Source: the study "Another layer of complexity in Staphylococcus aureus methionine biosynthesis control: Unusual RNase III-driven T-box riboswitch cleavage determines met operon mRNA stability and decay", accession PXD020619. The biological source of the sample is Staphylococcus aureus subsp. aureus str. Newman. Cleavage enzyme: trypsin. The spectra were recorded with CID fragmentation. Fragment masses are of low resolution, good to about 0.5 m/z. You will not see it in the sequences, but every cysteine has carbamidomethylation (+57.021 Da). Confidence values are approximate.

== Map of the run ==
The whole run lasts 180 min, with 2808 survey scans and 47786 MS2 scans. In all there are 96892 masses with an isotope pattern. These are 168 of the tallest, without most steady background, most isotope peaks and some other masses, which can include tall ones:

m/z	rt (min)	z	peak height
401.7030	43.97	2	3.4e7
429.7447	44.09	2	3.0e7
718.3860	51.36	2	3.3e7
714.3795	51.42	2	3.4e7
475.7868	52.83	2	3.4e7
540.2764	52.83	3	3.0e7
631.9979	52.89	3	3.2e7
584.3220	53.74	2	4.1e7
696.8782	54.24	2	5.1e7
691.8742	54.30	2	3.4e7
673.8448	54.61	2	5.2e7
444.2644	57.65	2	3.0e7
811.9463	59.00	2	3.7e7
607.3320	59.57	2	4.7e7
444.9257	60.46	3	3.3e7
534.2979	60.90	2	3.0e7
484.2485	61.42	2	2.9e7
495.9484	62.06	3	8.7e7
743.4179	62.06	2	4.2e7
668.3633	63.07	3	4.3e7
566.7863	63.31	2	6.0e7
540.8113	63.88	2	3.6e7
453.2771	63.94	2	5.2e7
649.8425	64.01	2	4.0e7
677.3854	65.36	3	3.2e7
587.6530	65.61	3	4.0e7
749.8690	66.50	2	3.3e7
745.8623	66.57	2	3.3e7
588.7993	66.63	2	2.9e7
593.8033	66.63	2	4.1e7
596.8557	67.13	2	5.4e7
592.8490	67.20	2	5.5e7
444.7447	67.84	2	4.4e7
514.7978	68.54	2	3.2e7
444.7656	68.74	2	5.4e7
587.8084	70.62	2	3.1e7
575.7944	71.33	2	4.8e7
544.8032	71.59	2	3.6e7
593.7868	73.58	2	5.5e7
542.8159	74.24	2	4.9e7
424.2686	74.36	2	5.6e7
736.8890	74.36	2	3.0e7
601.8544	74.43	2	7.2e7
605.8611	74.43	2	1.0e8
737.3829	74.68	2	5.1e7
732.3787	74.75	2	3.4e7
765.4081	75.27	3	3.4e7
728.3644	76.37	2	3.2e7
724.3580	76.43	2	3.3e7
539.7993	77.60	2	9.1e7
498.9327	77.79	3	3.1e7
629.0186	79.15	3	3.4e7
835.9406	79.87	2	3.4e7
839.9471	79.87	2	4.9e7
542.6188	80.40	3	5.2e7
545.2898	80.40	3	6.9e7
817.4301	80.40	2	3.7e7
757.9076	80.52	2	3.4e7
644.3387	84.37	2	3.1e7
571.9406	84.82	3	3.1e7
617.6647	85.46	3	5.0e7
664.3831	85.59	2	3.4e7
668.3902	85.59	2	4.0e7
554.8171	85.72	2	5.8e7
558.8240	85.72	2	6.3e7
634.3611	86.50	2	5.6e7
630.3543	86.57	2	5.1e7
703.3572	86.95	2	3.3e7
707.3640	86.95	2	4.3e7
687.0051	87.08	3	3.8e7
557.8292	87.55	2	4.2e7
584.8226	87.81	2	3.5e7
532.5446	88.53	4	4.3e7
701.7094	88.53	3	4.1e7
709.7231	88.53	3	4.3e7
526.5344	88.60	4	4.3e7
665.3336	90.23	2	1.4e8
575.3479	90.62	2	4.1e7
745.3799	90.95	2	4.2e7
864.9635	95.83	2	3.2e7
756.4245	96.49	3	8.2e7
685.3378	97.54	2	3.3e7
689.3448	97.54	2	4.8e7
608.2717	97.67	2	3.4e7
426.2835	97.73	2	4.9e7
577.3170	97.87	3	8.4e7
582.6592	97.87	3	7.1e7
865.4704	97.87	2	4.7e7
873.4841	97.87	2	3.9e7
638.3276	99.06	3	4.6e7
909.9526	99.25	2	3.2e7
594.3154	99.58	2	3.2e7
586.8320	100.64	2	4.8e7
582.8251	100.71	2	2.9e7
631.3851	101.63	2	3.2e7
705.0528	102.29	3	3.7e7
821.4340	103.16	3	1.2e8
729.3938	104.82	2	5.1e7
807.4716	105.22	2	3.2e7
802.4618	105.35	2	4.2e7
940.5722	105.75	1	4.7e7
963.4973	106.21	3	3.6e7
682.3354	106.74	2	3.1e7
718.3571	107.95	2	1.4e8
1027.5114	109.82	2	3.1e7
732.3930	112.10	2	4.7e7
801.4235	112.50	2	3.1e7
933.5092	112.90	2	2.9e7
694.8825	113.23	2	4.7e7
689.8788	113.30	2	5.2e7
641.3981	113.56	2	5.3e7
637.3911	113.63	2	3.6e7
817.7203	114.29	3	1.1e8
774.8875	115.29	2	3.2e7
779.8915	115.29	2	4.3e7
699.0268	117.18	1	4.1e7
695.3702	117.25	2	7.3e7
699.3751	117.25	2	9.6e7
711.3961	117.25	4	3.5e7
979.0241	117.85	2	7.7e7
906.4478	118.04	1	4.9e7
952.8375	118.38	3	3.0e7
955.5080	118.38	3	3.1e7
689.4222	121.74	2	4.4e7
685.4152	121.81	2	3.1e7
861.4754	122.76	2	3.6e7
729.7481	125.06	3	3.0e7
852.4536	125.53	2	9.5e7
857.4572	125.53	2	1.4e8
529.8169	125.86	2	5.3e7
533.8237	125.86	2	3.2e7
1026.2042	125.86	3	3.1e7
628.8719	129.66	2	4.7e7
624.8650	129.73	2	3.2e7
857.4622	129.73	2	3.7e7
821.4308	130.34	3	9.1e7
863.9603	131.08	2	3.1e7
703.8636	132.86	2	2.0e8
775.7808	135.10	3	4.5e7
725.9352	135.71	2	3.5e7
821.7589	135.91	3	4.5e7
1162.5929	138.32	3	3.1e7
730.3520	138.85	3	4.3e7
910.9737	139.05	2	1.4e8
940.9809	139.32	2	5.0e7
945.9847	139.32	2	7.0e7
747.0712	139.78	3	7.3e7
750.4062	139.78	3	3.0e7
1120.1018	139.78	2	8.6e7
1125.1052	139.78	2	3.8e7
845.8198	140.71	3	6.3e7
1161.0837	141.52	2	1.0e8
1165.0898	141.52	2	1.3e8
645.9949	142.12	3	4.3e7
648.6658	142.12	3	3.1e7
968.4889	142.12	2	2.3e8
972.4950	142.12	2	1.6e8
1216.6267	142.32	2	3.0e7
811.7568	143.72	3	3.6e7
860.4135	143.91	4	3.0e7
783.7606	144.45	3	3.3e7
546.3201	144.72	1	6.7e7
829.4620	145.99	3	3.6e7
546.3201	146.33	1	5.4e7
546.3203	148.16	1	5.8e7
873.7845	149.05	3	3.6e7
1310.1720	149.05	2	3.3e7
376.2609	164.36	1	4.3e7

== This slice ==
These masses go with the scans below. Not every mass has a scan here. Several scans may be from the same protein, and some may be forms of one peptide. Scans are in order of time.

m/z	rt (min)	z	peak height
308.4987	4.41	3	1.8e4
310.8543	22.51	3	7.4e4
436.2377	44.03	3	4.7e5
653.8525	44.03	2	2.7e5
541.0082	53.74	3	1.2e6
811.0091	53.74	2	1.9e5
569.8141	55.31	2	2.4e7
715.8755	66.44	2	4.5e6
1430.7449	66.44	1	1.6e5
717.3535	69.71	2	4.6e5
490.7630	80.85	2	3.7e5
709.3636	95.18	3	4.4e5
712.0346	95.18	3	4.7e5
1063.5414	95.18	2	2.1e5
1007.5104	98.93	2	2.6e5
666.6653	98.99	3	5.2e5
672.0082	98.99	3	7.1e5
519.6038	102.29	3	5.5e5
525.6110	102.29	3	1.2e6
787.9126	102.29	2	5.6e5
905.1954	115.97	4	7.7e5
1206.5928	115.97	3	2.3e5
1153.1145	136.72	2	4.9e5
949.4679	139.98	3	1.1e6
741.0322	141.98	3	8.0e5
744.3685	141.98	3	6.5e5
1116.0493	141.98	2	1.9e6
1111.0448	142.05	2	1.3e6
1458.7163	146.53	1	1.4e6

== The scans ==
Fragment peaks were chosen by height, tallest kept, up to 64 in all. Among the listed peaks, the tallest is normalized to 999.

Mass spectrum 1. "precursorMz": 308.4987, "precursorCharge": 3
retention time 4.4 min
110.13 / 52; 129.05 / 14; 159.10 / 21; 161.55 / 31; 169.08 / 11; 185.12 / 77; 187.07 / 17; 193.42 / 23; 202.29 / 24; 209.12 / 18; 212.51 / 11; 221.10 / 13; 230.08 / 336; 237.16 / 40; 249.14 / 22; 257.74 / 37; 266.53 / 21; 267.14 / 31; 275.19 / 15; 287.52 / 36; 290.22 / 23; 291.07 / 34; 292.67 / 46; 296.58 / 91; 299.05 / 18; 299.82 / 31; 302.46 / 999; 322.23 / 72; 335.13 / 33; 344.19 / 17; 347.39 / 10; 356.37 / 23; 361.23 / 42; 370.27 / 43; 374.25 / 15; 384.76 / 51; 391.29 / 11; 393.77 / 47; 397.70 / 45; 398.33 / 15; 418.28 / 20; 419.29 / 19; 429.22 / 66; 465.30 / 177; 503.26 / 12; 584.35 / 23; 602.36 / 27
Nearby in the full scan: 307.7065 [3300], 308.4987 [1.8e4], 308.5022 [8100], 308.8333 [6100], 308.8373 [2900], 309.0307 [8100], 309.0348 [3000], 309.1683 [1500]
Identified fragments: y1 185.12; y5^3 or y3^2 230.08; b2 237.16; prec-H2O^3 302.46; b6^2 370.27; y6^2 393.77; b4 465.30; b5-H2O 584.35; b5 602.36
Proposed peptides:
1. HVIDHHR[Label:13C(6)15N(4)] (near certain)

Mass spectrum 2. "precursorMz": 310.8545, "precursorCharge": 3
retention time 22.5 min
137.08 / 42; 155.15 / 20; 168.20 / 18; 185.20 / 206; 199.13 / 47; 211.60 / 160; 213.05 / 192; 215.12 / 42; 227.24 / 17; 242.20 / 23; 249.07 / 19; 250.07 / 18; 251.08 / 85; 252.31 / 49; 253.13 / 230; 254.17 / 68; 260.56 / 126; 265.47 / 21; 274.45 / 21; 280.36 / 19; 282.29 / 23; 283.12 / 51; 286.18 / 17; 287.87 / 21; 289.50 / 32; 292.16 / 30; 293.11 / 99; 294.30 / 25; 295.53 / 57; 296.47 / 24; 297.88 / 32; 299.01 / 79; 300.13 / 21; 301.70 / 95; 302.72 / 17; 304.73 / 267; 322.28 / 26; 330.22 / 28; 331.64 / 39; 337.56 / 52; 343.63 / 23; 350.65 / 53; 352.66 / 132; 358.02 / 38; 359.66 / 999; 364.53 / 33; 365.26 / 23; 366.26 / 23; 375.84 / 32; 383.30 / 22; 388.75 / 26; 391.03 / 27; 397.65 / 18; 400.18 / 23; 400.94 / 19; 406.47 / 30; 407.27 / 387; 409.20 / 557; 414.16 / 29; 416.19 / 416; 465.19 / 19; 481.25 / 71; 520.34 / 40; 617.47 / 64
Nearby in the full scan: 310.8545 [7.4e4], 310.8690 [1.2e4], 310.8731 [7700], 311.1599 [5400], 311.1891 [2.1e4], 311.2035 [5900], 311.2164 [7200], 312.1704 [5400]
Identified fragments: y1 155.15; a2 185.20; b2 213.05; y4^2 260.56; y6^2 359.66; y3 383.30; y7-H2O^2 407.27; y7^2 416.19; y4 520.34; y5 617.47
Proposed peptides:
1. VLTPHEVK[Label:13C(6)15N(2)] (near certain)

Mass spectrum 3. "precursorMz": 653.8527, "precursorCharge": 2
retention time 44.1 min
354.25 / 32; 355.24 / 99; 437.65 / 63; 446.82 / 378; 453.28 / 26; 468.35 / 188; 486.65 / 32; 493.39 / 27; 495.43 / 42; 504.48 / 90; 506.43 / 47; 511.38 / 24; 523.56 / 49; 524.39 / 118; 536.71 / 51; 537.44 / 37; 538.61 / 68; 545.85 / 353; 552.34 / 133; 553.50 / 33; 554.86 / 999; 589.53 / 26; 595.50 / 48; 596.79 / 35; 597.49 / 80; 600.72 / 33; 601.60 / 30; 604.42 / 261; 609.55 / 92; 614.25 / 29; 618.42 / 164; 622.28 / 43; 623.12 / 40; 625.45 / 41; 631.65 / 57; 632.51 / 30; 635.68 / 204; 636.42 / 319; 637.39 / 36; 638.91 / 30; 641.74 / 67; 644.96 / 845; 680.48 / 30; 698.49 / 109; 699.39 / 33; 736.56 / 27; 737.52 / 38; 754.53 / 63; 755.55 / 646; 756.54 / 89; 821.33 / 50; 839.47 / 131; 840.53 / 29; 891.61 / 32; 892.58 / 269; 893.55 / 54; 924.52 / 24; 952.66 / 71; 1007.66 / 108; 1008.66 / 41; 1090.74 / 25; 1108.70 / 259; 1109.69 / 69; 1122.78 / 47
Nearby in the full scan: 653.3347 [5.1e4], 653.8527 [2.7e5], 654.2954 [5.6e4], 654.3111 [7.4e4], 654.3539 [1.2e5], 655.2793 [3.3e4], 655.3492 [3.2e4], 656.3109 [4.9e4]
Identified fragments: y3 355.24; y8^2 446.82; y4 468.35; y9^2 504.48; a5 524.39; y10-H2O^2 545.85; b5 552.34; b5 13C 553.50; y10^2 554.86; y5 597.49; y11^2 604.42; b6 609.55; prec-H2O^2 644.96; y6-H2O 680.48; y6 698.49; y6 13C 699.39; y7-H2O 737.52; y7 755.55; y7 13C 756.54; b8 839.47; b8 13C 840.53; y8 892.58; y8 13C 893.55; b9 952.66; y9 1007.66; y9 13C 1008.66; y10-H2O 1090.74; y10 1108.70; y10 13C 1109.69; b11 1122.78
Proposed peptides:
1. VVTDHGTEIGIR[Label:13C(6)15N(4)] (near certain)

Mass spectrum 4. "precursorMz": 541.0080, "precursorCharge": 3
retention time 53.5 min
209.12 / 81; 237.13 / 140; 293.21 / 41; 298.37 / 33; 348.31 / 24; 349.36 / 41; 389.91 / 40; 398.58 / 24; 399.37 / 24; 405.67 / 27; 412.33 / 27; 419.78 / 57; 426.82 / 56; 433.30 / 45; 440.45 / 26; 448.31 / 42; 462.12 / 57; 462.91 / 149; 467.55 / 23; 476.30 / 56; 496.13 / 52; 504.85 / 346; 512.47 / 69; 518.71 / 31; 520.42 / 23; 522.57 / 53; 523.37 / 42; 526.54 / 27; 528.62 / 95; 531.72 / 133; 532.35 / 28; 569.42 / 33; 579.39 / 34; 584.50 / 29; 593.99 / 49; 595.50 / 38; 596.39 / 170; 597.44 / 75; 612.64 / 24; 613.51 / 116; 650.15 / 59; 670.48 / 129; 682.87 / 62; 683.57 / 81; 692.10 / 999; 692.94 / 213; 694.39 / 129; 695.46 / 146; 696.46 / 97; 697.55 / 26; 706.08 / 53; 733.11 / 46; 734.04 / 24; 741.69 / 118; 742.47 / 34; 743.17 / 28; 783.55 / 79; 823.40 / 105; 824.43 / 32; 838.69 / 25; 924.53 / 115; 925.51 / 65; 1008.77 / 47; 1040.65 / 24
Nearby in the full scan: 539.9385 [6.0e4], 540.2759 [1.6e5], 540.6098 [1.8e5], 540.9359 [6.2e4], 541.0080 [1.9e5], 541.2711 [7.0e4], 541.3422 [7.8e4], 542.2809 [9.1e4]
Identified fragments: y4 440.45; y9^2 504.85; y5 569.42; b5-H2O 595.50; b5-NH3 596.39; b5-NH3 13C 597.44; b5 613.51; y6 670.48; b12^2 683.57; y13^2 743.17; y7 783.55; b7 838.69; y9 1008.77
Proposed peptides:
1. K[Label:13C(6)15N(2)]K[Label:13C(6)15N(2)]QIVPQITEALTK[Label:13C(6)15N(2)] (near certain)

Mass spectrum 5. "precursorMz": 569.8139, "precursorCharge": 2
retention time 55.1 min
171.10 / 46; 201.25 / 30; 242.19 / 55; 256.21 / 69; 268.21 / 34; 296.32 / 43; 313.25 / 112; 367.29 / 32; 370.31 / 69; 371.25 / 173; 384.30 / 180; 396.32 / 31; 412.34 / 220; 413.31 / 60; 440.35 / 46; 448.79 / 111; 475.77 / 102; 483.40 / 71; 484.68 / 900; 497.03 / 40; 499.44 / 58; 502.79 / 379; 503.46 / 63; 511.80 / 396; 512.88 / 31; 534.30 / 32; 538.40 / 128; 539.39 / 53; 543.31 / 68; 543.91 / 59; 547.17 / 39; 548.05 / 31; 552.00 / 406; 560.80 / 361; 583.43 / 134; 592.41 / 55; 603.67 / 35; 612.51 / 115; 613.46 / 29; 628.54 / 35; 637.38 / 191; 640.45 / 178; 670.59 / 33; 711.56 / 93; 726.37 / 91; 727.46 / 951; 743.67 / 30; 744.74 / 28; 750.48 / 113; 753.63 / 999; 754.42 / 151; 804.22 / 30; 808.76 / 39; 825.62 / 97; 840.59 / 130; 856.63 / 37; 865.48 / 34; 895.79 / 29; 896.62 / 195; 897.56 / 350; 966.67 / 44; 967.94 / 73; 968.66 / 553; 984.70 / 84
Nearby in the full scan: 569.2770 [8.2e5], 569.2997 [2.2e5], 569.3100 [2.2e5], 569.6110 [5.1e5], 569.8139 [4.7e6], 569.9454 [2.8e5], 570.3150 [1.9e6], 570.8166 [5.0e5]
Identified fragments: no assignments
Proposed peptides: no reliable match

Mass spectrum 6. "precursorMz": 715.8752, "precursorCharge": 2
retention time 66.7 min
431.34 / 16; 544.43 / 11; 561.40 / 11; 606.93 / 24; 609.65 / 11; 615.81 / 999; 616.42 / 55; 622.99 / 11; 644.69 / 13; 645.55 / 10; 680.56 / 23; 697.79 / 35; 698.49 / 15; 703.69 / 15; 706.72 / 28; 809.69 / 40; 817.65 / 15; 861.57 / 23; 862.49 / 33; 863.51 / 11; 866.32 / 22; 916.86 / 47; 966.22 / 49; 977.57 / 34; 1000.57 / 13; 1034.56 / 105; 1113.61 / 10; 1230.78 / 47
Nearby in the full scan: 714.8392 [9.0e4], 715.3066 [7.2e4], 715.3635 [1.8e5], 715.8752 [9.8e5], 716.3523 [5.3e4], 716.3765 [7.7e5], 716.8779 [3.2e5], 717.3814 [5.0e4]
Identified fragments: y3 431.34; y4 544.43; y11-H2O^2 606.93; y11^2 615.81; y12^2 680.56; y6-H2O 698.49; y8 977.57; b10 1000.57; y9 1034.56; b11 1113.61; y11 1230.78
Proposed peptides:
1. AEPVGCTATILYK[Label:13C(6)15N(2)] (near certain)

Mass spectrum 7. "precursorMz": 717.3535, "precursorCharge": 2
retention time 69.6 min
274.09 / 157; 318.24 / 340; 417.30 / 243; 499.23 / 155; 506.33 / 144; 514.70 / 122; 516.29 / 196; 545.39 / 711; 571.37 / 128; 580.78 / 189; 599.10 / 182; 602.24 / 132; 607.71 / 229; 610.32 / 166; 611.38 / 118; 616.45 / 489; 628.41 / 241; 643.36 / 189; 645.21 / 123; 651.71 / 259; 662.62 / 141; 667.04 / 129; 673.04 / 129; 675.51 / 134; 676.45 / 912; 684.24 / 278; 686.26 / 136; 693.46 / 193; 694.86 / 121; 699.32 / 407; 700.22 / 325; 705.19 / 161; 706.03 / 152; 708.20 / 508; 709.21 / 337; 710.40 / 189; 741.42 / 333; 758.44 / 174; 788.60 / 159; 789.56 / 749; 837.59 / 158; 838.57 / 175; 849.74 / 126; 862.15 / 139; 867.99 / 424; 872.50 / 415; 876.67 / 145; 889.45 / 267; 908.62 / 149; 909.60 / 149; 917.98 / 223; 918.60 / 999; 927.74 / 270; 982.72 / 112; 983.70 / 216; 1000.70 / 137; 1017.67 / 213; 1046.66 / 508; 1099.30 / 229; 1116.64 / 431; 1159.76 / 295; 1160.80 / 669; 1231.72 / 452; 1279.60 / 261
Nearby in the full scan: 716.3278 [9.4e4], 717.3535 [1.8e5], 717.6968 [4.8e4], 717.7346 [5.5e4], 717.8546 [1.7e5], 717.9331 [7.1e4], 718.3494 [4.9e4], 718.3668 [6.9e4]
Identified fragments: b3 274.09; y2 318.24; y3 417.30; b5-NH3 499.23; b5 516.29; y4 545.39; y10^2 616.45; b6-NH3 628.41; b6 645.21; y5 676.45; prec-H2O^2 708.20; b7-NH3 741.42; b7 758.44; y6 789.56; b8 889.45; y7 918.60; b9 1017.67; y8 1046.66; b10 1116.64; y9 1160.80; y10 1231.72; b11 1279.60
Proposed peptides:
1. MAANQELMQVYK[Label:13C(6)15N(2)] (near certain)

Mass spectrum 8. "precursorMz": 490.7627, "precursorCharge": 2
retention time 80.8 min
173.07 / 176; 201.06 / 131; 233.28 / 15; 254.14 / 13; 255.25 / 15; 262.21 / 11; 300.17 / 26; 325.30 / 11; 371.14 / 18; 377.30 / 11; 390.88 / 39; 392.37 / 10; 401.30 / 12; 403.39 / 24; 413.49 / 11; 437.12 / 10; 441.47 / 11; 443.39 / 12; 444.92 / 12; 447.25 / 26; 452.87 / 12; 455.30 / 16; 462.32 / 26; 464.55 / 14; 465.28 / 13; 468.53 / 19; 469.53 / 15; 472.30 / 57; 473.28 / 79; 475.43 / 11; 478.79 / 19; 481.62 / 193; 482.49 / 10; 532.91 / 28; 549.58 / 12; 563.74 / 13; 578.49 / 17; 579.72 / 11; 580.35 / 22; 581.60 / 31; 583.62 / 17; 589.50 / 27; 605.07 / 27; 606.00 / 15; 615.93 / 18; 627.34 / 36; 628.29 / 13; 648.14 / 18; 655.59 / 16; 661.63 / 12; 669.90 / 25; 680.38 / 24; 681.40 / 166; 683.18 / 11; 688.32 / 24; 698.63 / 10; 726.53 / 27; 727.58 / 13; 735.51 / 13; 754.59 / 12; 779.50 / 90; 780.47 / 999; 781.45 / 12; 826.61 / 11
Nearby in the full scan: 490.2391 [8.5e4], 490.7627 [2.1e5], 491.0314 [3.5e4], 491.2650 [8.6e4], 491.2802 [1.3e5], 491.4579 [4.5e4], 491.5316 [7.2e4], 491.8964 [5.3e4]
Identified fragments: a2 173.07; b2 201.06; b3 300.17; y6^2 390.88; y3-H2O 447.25; prec-H2O^2 481.62; y4 580.35; y5 681.40; y6 780.47; y6 13C 781.45
Proposed peptides:
1. TVVTDYFK[Label:13C(6)15N(2)] (near certain)

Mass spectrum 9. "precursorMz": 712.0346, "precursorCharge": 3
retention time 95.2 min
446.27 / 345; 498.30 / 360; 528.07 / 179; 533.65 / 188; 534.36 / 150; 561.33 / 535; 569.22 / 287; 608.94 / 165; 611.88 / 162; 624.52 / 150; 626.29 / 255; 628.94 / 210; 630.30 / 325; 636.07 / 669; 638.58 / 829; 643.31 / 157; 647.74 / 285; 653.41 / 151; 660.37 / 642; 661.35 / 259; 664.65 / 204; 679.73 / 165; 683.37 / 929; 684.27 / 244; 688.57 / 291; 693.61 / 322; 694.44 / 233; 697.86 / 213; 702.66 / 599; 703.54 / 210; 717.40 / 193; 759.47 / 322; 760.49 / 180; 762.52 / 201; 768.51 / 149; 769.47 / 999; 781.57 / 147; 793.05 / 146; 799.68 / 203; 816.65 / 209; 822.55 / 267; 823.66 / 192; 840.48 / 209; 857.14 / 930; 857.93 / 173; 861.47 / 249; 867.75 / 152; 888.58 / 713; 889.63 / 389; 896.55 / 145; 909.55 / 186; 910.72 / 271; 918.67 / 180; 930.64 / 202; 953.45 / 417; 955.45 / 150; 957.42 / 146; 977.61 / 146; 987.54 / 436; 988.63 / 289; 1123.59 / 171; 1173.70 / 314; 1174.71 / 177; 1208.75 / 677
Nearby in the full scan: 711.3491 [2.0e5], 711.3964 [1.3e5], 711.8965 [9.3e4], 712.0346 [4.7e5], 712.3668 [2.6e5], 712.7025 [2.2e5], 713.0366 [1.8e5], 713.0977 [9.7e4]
Identified fragments: b10^2 533.65; y11^2 608.94; y18^3 636.07; b12^2 647.74; b13^2 683.37; y7 769.47; y8 840.48; b9 918.67; y18^2 953.45; y9 955.45
Proposed peptides:
1. DIPGSHVVIFNDAPSDTTIK[Label:13C(6)15N(2)] (likely)

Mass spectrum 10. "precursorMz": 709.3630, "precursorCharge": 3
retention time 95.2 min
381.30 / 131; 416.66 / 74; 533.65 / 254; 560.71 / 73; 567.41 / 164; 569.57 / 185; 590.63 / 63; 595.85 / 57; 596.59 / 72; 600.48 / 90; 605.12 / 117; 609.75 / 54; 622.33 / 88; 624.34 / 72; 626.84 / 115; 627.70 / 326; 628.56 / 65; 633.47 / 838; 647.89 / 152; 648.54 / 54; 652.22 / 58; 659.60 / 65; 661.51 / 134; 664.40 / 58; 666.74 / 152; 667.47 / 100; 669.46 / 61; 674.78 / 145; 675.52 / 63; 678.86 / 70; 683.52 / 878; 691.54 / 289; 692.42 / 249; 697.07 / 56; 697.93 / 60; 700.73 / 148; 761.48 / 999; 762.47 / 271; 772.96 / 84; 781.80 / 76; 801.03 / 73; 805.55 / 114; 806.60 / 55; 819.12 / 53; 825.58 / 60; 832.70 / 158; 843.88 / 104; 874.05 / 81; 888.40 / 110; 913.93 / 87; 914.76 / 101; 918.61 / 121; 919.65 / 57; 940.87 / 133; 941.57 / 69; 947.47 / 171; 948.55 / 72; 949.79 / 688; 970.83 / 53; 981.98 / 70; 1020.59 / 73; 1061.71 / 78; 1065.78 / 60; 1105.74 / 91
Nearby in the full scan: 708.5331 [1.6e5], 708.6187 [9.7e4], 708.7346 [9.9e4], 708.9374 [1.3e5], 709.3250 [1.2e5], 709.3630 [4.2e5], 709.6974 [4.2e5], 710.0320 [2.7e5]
Identified fragments: y7^2 381.30; b10^2 533.65; b11^2 590.63; y11^2 605.12; y18^3 633.47; b12^2 647.89; y12^2 661.51; y6 664.40; b13^2 683.52; y7 761.48; y7 13C 762.47; b8 805.55; b8 13C 806.60; b9 918.61; b9 13C 919.65; y9 947.47; y9 13C 948.55; y18^2 949.79; y10 1061.71; b10 1065.78
Proposed peptides:
1. DIPGSHVVIFNDAPSDTTIK (very likely)

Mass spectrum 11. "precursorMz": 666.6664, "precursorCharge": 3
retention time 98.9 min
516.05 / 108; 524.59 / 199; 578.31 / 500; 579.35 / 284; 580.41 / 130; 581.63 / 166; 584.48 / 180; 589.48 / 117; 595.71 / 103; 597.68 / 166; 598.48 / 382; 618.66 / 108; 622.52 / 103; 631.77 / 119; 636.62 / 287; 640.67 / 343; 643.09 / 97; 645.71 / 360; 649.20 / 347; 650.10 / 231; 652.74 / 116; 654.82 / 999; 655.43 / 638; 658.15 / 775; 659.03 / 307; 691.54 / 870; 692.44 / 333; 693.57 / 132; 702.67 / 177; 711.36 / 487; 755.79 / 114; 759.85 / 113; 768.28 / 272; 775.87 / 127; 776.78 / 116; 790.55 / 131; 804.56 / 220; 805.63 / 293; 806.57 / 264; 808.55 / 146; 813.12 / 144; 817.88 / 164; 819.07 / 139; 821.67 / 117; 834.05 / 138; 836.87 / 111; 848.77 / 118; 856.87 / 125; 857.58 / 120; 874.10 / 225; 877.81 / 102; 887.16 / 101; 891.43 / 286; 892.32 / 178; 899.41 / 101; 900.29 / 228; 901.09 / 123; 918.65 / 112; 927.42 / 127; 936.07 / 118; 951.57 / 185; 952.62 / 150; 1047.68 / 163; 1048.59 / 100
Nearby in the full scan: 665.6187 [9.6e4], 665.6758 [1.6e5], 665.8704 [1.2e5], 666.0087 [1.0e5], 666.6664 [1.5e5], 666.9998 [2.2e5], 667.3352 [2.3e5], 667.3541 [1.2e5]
Identified fragments: b11^2 524.59; y5 578.31; b13^2 654.82; y6 691.54; y6 13C 692.44; b14^2 711.36; y13^2 755.79; b15^2 768.28; y7 804.56; y16^2 900.29; b10 918.65; y8 951.57; b11 1047.68; b11 13C 1048.59
Proposed peptides:
1. AGASTTDKSVEFLLNMDAK (near certain)

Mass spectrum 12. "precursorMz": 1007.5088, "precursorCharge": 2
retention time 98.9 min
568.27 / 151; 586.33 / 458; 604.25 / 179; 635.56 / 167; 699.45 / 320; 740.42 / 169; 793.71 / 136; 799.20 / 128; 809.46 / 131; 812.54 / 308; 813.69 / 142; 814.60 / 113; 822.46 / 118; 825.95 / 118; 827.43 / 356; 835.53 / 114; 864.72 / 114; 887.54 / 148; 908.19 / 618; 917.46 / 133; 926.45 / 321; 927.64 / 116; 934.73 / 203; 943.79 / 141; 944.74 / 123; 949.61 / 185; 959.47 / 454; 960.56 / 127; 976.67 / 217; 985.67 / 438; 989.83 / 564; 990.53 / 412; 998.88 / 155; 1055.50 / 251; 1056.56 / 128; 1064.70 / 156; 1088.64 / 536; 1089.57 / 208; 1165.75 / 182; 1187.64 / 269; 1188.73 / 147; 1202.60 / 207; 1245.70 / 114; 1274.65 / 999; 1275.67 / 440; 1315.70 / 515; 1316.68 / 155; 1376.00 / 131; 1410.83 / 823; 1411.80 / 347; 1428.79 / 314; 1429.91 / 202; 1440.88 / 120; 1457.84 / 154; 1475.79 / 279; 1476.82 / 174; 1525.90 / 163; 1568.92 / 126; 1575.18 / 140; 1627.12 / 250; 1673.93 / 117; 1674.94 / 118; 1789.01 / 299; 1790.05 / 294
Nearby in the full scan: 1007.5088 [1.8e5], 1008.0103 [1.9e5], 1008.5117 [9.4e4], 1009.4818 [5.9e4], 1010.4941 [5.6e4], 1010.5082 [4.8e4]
Identified fragments: y5-H2O 568.27; y5 586.33; b7 604.25; y6 699.45; b8 740.42; b9-H2O 809.46; y7 812.54; y7 13C 813.69; b9 827.43; y15^2 864.72; y16^2 908.19; b10 926.45; b10 13C 927.64; y17^2 943.79; y8 959.47; y8 13C 960.56; b11 1055.50; b11 13C 1056.56; y9 1088.64; y9 13C 1089.57; y10 1187.64; y10 13C 1188.73; b12 1202.60; y11 1274.65; y11 13C 1275.67; b13 1315.70; b13 13C 1316.68; y12 1410.83; y12 13C 1411.80; b14 1428.79; b14 13C 1429.91; y13 1525.90; b16 1673.93; b16 13C 1674.94; b17 1789.01; b17 13C 1790.05
Proposed peptides:
1. AGASTTDK[Label:13C(6)15N(2)]SVEFLLNMDAK[Label:13C(6)15N(2)] (near certain)

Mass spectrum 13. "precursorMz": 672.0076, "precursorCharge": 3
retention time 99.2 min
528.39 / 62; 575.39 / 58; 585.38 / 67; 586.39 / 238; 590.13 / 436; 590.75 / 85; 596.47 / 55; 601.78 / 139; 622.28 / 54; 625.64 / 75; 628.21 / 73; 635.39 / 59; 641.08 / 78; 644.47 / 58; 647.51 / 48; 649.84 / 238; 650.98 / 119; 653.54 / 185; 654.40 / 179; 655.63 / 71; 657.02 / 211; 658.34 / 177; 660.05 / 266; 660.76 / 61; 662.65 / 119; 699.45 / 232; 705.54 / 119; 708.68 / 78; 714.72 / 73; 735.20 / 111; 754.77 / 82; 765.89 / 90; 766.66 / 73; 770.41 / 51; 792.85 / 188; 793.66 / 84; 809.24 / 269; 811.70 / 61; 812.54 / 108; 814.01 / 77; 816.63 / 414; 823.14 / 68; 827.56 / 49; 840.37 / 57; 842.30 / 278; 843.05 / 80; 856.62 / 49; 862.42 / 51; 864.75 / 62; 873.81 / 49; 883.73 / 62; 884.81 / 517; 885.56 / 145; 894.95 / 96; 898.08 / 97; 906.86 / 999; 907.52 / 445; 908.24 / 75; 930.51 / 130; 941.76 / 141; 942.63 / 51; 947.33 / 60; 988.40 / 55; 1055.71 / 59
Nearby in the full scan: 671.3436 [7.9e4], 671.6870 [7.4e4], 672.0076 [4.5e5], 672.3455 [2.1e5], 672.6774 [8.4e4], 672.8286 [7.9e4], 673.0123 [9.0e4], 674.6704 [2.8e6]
The same neutral mass as scan 12, in a different charge state and at about the same time. Shared peaks include that scan's b9, b11, y5, y6, y7 and y15^2.
Identified fragments: b11^2 528.39; y5 586.39; b12^2 601.78; b13^2 658.34; y6 699.45; y7 812.54; y14^2 814.01; b9 827.56; y15^2 864.75; b17^2 894.95; b18^2 930.51; b11 1055.71
Proposed peptides:
1. AGASTTDK[Label:13C(6)15N(2)]SVEFLLNMDAK[Label:13C(6)15N(2)] (near certain)

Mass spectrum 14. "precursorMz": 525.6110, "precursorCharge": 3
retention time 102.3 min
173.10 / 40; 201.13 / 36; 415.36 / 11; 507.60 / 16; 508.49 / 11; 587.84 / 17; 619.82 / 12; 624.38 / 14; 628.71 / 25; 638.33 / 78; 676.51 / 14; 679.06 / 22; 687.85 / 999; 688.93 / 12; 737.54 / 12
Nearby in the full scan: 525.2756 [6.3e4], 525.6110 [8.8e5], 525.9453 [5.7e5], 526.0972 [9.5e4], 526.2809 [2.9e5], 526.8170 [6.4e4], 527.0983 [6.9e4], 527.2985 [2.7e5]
Identified fragments: a2 173.10; b2 201.13; y10^2 638.33; y11^2 687.85
Proposed peptides:
1. TVVTDYFK[Label:13C(6)15N(2)]DIEAR[Label:13C(6)15N(4)] (very likely)

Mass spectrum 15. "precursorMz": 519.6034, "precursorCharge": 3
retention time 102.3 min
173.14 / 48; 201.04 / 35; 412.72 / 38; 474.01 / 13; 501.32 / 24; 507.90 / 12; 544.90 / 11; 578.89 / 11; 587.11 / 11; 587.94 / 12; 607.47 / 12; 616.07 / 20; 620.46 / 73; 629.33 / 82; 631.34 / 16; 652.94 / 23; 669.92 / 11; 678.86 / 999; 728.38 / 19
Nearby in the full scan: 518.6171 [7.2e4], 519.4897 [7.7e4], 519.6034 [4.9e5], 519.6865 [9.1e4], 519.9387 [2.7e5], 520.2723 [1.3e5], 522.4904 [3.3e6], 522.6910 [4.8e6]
Against scan 14, the neutral mass is about 18.02 Da lighter. Shared peaks include scan 14's b2. Shifted by that mass, divided by the ion's charge: that scan's y10^2 to 629.33, y11^2 to 678.86.
Identified fragments: a2 173.14; b2 201.04; y10-H2O^2 620.46; y10^2 629.33; y11^2 678.86
Proposed peptides:
1. TVVTDYFKDIEAR (very likely)

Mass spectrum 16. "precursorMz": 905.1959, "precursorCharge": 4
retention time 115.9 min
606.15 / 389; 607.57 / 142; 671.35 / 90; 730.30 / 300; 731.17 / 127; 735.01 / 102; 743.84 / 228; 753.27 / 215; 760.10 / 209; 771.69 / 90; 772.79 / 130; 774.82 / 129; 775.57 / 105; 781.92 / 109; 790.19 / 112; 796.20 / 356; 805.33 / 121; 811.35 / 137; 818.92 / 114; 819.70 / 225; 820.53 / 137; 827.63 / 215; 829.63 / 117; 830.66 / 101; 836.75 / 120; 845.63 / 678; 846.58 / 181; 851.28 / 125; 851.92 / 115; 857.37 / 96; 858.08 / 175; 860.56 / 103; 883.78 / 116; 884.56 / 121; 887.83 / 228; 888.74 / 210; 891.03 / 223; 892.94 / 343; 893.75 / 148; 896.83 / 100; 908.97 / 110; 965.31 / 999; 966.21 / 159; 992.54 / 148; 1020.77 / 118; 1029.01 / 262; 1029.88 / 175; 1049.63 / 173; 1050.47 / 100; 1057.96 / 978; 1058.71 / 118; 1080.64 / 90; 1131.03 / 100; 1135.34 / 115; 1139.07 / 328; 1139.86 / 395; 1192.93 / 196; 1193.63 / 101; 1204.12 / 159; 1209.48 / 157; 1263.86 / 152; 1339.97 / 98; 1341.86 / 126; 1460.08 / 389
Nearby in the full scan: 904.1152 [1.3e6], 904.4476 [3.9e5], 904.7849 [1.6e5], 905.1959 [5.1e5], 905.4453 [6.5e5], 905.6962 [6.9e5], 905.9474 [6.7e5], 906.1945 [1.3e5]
Identified fragments: y5 607.57; y6 743.84; y14^2 796.20; b8 or b15^2 845.63; y16^2 908.97; y17^2 965.31; b9 992.54; b10 1049.63; b10 13C 1050.47; y19^2 1057.96; y20^2 1139.07; y10 1192.93; y21^2 1204.12; y11 1263.86; y13 1460.08
Proposed peptides:
1. YHDADATAFGYEYGQIPQMPVAFQSSK[Label:13C(6)15N(2)]PLIEK[Label:13C(6)15N(2)] (near certain)

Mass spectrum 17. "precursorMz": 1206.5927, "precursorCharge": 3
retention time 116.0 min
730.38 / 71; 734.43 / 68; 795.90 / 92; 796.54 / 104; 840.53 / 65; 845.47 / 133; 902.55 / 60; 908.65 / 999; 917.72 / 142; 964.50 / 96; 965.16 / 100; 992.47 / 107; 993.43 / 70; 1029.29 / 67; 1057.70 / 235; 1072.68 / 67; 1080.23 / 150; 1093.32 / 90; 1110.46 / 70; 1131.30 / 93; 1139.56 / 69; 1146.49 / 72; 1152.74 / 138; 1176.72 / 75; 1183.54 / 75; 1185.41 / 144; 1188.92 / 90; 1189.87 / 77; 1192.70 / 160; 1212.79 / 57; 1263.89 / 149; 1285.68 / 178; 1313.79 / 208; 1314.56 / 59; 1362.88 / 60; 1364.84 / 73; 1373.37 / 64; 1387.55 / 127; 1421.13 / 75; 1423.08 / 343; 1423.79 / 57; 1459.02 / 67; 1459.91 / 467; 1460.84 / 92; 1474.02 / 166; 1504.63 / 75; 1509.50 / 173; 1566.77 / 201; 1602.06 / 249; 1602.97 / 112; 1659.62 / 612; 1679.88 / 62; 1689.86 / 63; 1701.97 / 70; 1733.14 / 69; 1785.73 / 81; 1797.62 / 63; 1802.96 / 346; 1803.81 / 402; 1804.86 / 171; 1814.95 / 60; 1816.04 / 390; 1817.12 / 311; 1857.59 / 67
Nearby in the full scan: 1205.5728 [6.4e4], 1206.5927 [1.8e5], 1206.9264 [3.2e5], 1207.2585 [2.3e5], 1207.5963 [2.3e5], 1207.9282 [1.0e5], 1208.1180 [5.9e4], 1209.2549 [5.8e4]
The same neutral mass as scan 16, at another charge and at about the same time. The peaks in common include that scan's b9, y10, y11, y13, y16^2, y17^2, y19^2 and y20^2.
Identified fragments: b8 845.47; y16^2 908.65; y8 917.72; a9 964.50; y17^2 965.16; b9 992.47; b9 13C 993.43; y18^2 1029.29; y19^2 1057.70; b19^2 1080.23; y20^2 1139.56; y31^3 1152.74; y10 1192.70; b11 1212.79; y11 1263.89; y23^2 1313.79; y12 1362.88; y24^2 1387.55; y25^2 1423.08; y13 1459.91; y13 13C 1460.84; b13 1504.63; y28^2 1566.77; y29^2 1602.06; y30^2 1659.62; b15 1689.86; y15-NH3 1701.97; b16 1802.96; b16 13C 1803.81; y16 1816.04; y16 13C 1817.12
Proposed peptides:
1. YHDADATAFGYEYGQIPQMPVAFQSSK[Label:13C(6)15N(2)]PLIEK[Label:13C(6)15N(2)] (near certain)

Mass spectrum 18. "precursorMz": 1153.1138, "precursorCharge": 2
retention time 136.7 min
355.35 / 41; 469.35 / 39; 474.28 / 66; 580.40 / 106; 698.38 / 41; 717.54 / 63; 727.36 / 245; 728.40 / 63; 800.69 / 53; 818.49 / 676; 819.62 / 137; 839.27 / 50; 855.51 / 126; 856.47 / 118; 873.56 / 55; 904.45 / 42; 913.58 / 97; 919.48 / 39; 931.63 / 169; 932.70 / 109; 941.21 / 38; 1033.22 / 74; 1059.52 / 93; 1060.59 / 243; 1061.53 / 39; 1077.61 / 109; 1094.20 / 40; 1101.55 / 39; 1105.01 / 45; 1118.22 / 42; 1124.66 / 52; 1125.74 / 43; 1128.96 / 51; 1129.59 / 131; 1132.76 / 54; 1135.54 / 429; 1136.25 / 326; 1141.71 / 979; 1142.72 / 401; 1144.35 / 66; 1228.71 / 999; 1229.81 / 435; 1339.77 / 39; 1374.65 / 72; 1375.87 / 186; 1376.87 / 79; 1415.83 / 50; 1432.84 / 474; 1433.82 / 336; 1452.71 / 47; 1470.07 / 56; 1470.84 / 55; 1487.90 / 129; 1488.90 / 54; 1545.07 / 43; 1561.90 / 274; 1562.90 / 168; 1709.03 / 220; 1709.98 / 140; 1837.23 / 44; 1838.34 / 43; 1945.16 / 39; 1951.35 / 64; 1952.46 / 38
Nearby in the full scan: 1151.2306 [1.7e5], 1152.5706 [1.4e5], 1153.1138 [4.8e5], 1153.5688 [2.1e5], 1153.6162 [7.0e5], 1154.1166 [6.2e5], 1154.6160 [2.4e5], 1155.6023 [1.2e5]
Identified fragments: b3 355.35; b4 469.35; y4 474.28; b5-NH3 580.40; y6 717.54; b6-NH3 727.36; b6-NH3 13C 728.40; y7 818.49; y7 13C 819.62; b7-H2O 855.51; b7 873.56; y8-H2O or b8-NH3 913.58; y8 931.63; y8 13C 932.70; b9-H2O 1059.52; b9-NH3 1060.59; b9-NH3 13C 1061.53; b9 1077.61; y10-NH3 1124.66; y10-NH3 13C 1125.74; y10 1141.71; y10 13C 1142.72; prec-H2O^2 1144.35; y11 1228.71; y11 13C 1229.81; b12 1374.65; y12 1375.87; y12 13C 1376.87; y13-NH3 1415.83; y13 1432.84; y13 13C 1433.82; b13 1487.90; b13 13C 1488.90; y14 1561.90; y14 13C 1562.90; y15 1709.03; y15 13C 1709.98; b17 1945.16
Proposed peptides:
1. QLLNQFEGFSPLITNEIVSR (near certain)

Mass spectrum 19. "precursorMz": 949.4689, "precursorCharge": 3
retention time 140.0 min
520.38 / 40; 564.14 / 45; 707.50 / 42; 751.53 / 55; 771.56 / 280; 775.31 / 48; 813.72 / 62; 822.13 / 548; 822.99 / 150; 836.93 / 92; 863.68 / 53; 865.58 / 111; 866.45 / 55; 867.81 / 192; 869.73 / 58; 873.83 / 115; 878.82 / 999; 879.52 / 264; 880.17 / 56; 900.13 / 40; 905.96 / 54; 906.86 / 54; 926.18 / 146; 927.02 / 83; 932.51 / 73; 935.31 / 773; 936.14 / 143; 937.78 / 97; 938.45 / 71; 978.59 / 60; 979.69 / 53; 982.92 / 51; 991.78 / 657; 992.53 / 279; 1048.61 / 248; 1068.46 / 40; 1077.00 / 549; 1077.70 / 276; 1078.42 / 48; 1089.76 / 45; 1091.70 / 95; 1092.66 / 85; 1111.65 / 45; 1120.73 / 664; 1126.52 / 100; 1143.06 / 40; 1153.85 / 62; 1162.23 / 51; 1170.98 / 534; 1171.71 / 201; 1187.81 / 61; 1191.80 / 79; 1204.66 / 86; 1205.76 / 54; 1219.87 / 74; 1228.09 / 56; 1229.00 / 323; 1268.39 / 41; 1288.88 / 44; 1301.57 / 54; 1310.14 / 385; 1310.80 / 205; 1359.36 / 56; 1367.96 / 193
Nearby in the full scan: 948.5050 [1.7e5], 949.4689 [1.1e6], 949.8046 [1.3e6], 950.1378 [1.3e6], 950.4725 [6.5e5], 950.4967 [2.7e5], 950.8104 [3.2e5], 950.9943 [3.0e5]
Identified fragments: y4 520.38; y13^2 771.56; y14^2 822.13; b8 865.58; b8 13C 866.45; y23^3 873.83; y15^2 or y7 878.82; y16^2 935.31; b9 978.59; y17^2 991.78; y19^2 1077.00; b10 1091.70; y9 1126.52; y21^2 1170.98; b11 1204.66; y23^2 1310.14
Proposed peptides:
1. LDYDTSGLLLLTNDGEFTNLMTHPR[Label:13C(6)15N(4)] (near certain)

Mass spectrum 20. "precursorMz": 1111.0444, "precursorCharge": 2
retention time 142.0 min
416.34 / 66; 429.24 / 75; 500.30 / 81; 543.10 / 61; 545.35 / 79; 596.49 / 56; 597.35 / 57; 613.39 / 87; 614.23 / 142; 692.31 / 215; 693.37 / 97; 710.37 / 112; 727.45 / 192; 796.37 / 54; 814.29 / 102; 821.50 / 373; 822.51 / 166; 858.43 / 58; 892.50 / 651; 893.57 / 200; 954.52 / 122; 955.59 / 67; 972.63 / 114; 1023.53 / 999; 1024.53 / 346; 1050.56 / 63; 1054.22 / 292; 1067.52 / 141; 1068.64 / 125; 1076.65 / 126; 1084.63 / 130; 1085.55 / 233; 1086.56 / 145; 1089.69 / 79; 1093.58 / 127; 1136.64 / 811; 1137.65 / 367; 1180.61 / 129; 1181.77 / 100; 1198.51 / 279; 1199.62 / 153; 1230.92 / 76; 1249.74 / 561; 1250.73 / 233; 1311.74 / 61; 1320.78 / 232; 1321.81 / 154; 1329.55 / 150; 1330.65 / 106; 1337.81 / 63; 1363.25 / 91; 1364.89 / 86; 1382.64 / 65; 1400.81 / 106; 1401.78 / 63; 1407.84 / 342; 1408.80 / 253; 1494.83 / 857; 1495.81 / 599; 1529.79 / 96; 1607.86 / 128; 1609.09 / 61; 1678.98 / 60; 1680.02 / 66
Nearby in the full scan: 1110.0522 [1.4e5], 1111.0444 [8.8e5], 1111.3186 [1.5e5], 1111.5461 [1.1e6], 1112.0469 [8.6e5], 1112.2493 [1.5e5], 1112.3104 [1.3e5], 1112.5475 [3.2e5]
Identified fragments: y3 416.34; y4 545.35; b6-NH3 597.35; b6 614.23; y5 692.31; y5 13C 693.37; b7-NH3 710.37; b7 727.45; b8-H2O 796.37; b8 814.29; y6 821.50; y6 13C 822.51; y7 892.50; y7 13C 893.57; b10-H2O 954.52; y8 1023.53; y8 13C 1024.53; y19^2 1054.22; b11-H2O 1067.52; b11 1085.55; b11 13C 1086.56; y9 1136.64; y9 13C 1137.65; b12-H2O 1180.61; b12-H2O 13C 1181.77; b12 1198.51; b12 13C 1199.62; y10 1249.74; y10 13C 1250.73; b13-H2O 1311.74; y11 1320.78; y11 13C 1321.81; b13 1329.55; b13 13C 1330.65; b14-H2O 1382.64; b14 1400.81; b14 13C 1401.78; y12 1407.84; y12 13C 1408.80; y13 1494.83; y13 13C 1495.81; b15 1529.79; y14 1607.86; y15 1678.98; y15 13C 1680.02
Proposed peptides:
1. NPDTDAISSAIIMAEFEQLR (near certain)

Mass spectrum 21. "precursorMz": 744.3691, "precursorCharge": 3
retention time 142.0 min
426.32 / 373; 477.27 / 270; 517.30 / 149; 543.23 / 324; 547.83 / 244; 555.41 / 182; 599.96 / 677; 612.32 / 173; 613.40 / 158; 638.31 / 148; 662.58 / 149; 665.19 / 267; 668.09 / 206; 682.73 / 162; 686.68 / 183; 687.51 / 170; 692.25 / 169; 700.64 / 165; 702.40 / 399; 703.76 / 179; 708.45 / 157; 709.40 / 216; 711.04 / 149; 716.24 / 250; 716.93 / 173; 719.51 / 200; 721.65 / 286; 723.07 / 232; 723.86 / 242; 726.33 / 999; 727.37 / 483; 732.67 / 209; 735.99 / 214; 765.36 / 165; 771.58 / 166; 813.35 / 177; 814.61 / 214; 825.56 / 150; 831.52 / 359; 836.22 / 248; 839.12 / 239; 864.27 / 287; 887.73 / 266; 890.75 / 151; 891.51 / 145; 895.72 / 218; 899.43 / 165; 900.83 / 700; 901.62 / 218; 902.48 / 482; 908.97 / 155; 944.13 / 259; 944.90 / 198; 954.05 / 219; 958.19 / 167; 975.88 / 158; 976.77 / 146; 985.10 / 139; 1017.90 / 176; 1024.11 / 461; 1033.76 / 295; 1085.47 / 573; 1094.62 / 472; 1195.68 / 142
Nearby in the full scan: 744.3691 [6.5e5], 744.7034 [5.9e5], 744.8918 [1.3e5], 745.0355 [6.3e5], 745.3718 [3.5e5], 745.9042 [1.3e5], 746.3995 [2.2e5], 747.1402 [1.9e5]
Relative to scan 20, this peptide measures about 10.01 Da heavier. The peaks in common include scan 20's b11. Moved by the same mass: scan 20's y3 to 426.32, y4 to 555.41, y5 to 702.40, y6 to 831.52, y7 to 902.48.
Identified fragments: y3 426.32; y8^2 517.30; b5 543.23; y4 555.41; b12^2 599.96; y5 702.40; y12^2 or b7-H2O 709.40; b15^2 765.36; y6 831.52; b16^2 839.12; y7 902.48; b19^2 1024.11; b11 1085.47
Proposed peptides:
1. NPDTDAISSAIIMAEFEQLR[Label:13C(6)15N(4)] (near certain)

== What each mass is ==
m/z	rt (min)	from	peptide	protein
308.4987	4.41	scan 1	HVIDHHR[Label:13C(6)15N(4)]	ppaC
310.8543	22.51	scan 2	VLTPHEVK[Label:13C(6)15N(2)]	rluB
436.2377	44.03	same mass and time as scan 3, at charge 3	VVTDHGTEIGIR[Label:13C(6)15N(4)]	ureE
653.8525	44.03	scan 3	VVTDHGTEIGIR[Label:13C(6)15N(4)]	ureE
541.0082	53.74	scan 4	K[Label:13C(6)15N(2)]K[Label:13C(6)15N(2)]QIVPQITEALTK[Label:13C(6)15N(2)]	ppaC
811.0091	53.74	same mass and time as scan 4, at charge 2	K[Label:13C(6)15N(2)]K[Label:13C(6)15N(2)]QIVPQITEALTK[Label:13C(6)15N(2)]	ppaC
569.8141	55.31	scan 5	unassigned	-
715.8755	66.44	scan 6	AEPVGCTATILYK[Label:13C(6)15N(2)]	ppaC
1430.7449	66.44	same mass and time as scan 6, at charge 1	AEPVGCTATILYK[Label:13C(6)15N(2)]	ppaC
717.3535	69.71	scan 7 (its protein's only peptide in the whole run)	MAANQELMQVYK[Label:13C(6)15N(2)]	yidC (rests on one peptide)
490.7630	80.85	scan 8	TVVTDYFK[Label:13C(6)15N(2)]	rluB
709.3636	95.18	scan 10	DIPGSHVVIFNDAPSDTTIK	rqcH
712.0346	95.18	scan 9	DIPGSHVVIFNDAPSDTTIK[Label:13C(6)15N(2)] (uncertain)	rqcH, if the peptide is right
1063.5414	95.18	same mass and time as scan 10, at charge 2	DIPGSHVVIFNDAPSDTTIK	rqcH
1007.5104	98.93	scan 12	AGASTTDK[Label:13C(6)15N(2)]SVEFLLNMDAK[Label:13C(6)15N(2)]	ppaC
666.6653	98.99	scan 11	AGASTTDKSVEFLLNMDAK	ppaC
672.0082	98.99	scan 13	AGASTTDK[Label:13C(6)15N(2)]SVEFLLNMDAK[Label:13C(6)15N(2)]	ppaC
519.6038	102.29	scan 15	TVVTDYFKDIEAR	rluB
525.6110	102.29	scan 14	TVVTDYFK[Label:13C(6)15N(2)]DIEAR[Label:13C(6)15N(4)]	rluB
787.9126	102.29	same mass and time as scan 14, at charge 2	TVVTDYFK[Label:13C(6)15N(2)]DIEAR[Label:13C(6)15N(4)]	rluB
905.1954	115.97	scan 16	YHDADATAFGYEYGQIPQMPVAFQSSK[Label:13C(6)15N(2)]PLIEK[Label:13C(6)15N(2)]	mtnN
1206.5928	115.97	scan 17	YHDADATAFGYEYGQIPQMPVAFQSSK[Label:13C(6)15N(2)]PLIEK[Label:13C(6)15N(2)]	mtnN
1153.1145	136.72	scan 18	QLLNQFEGFSPLITNEIVSR	rqcH
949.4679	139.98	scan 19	LDYDTSGLLLLTNDGEFTNLMTHPR[Label:13C(6)15N(4)]	rluB
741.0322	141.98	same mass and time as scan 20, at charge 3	NPDTDAISSAIIMAEFEQLR	ppaC
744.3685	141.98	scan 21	NPDTDAISSAIIMAEFEQLR[Label:13C(6)15N(4)]	ppaC
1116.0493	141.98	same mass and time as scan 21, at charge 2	NPDTDAISSAIIMAEFEQLR[Label:13C(6)15N(4)]	ppaC
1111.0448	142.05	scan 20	NPDTDAISSAIIMAEFEQLR	ppaC
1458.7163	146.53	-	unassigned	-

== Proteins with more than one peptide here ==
- Scans 1, 4, 6, 11, 12, 13, 20 and 21: 5 peptides of Probable manganese-dependent inorganic pyrophosphatase (ppaC, P65752). These scans cover residues 11-30, 93-99, 113-125, 187-205 and 296-309 of its 309 residues.
- Scans 2, 8, 14, 15 and 19: 4 peptides of Pseudouridine synthase (rluB, A0A0H3K887). These scans cover residues 86-98, 105-129 and 228-235 of its 245 residues.
- Scans 10 and 18: 2 peptides of Rqc2 homolog RqcH (rqcH, A0A0H3K7Q0). These scans cover residues 193-212 and 484-503 of its 565 residues. Scan 9 may belong here too.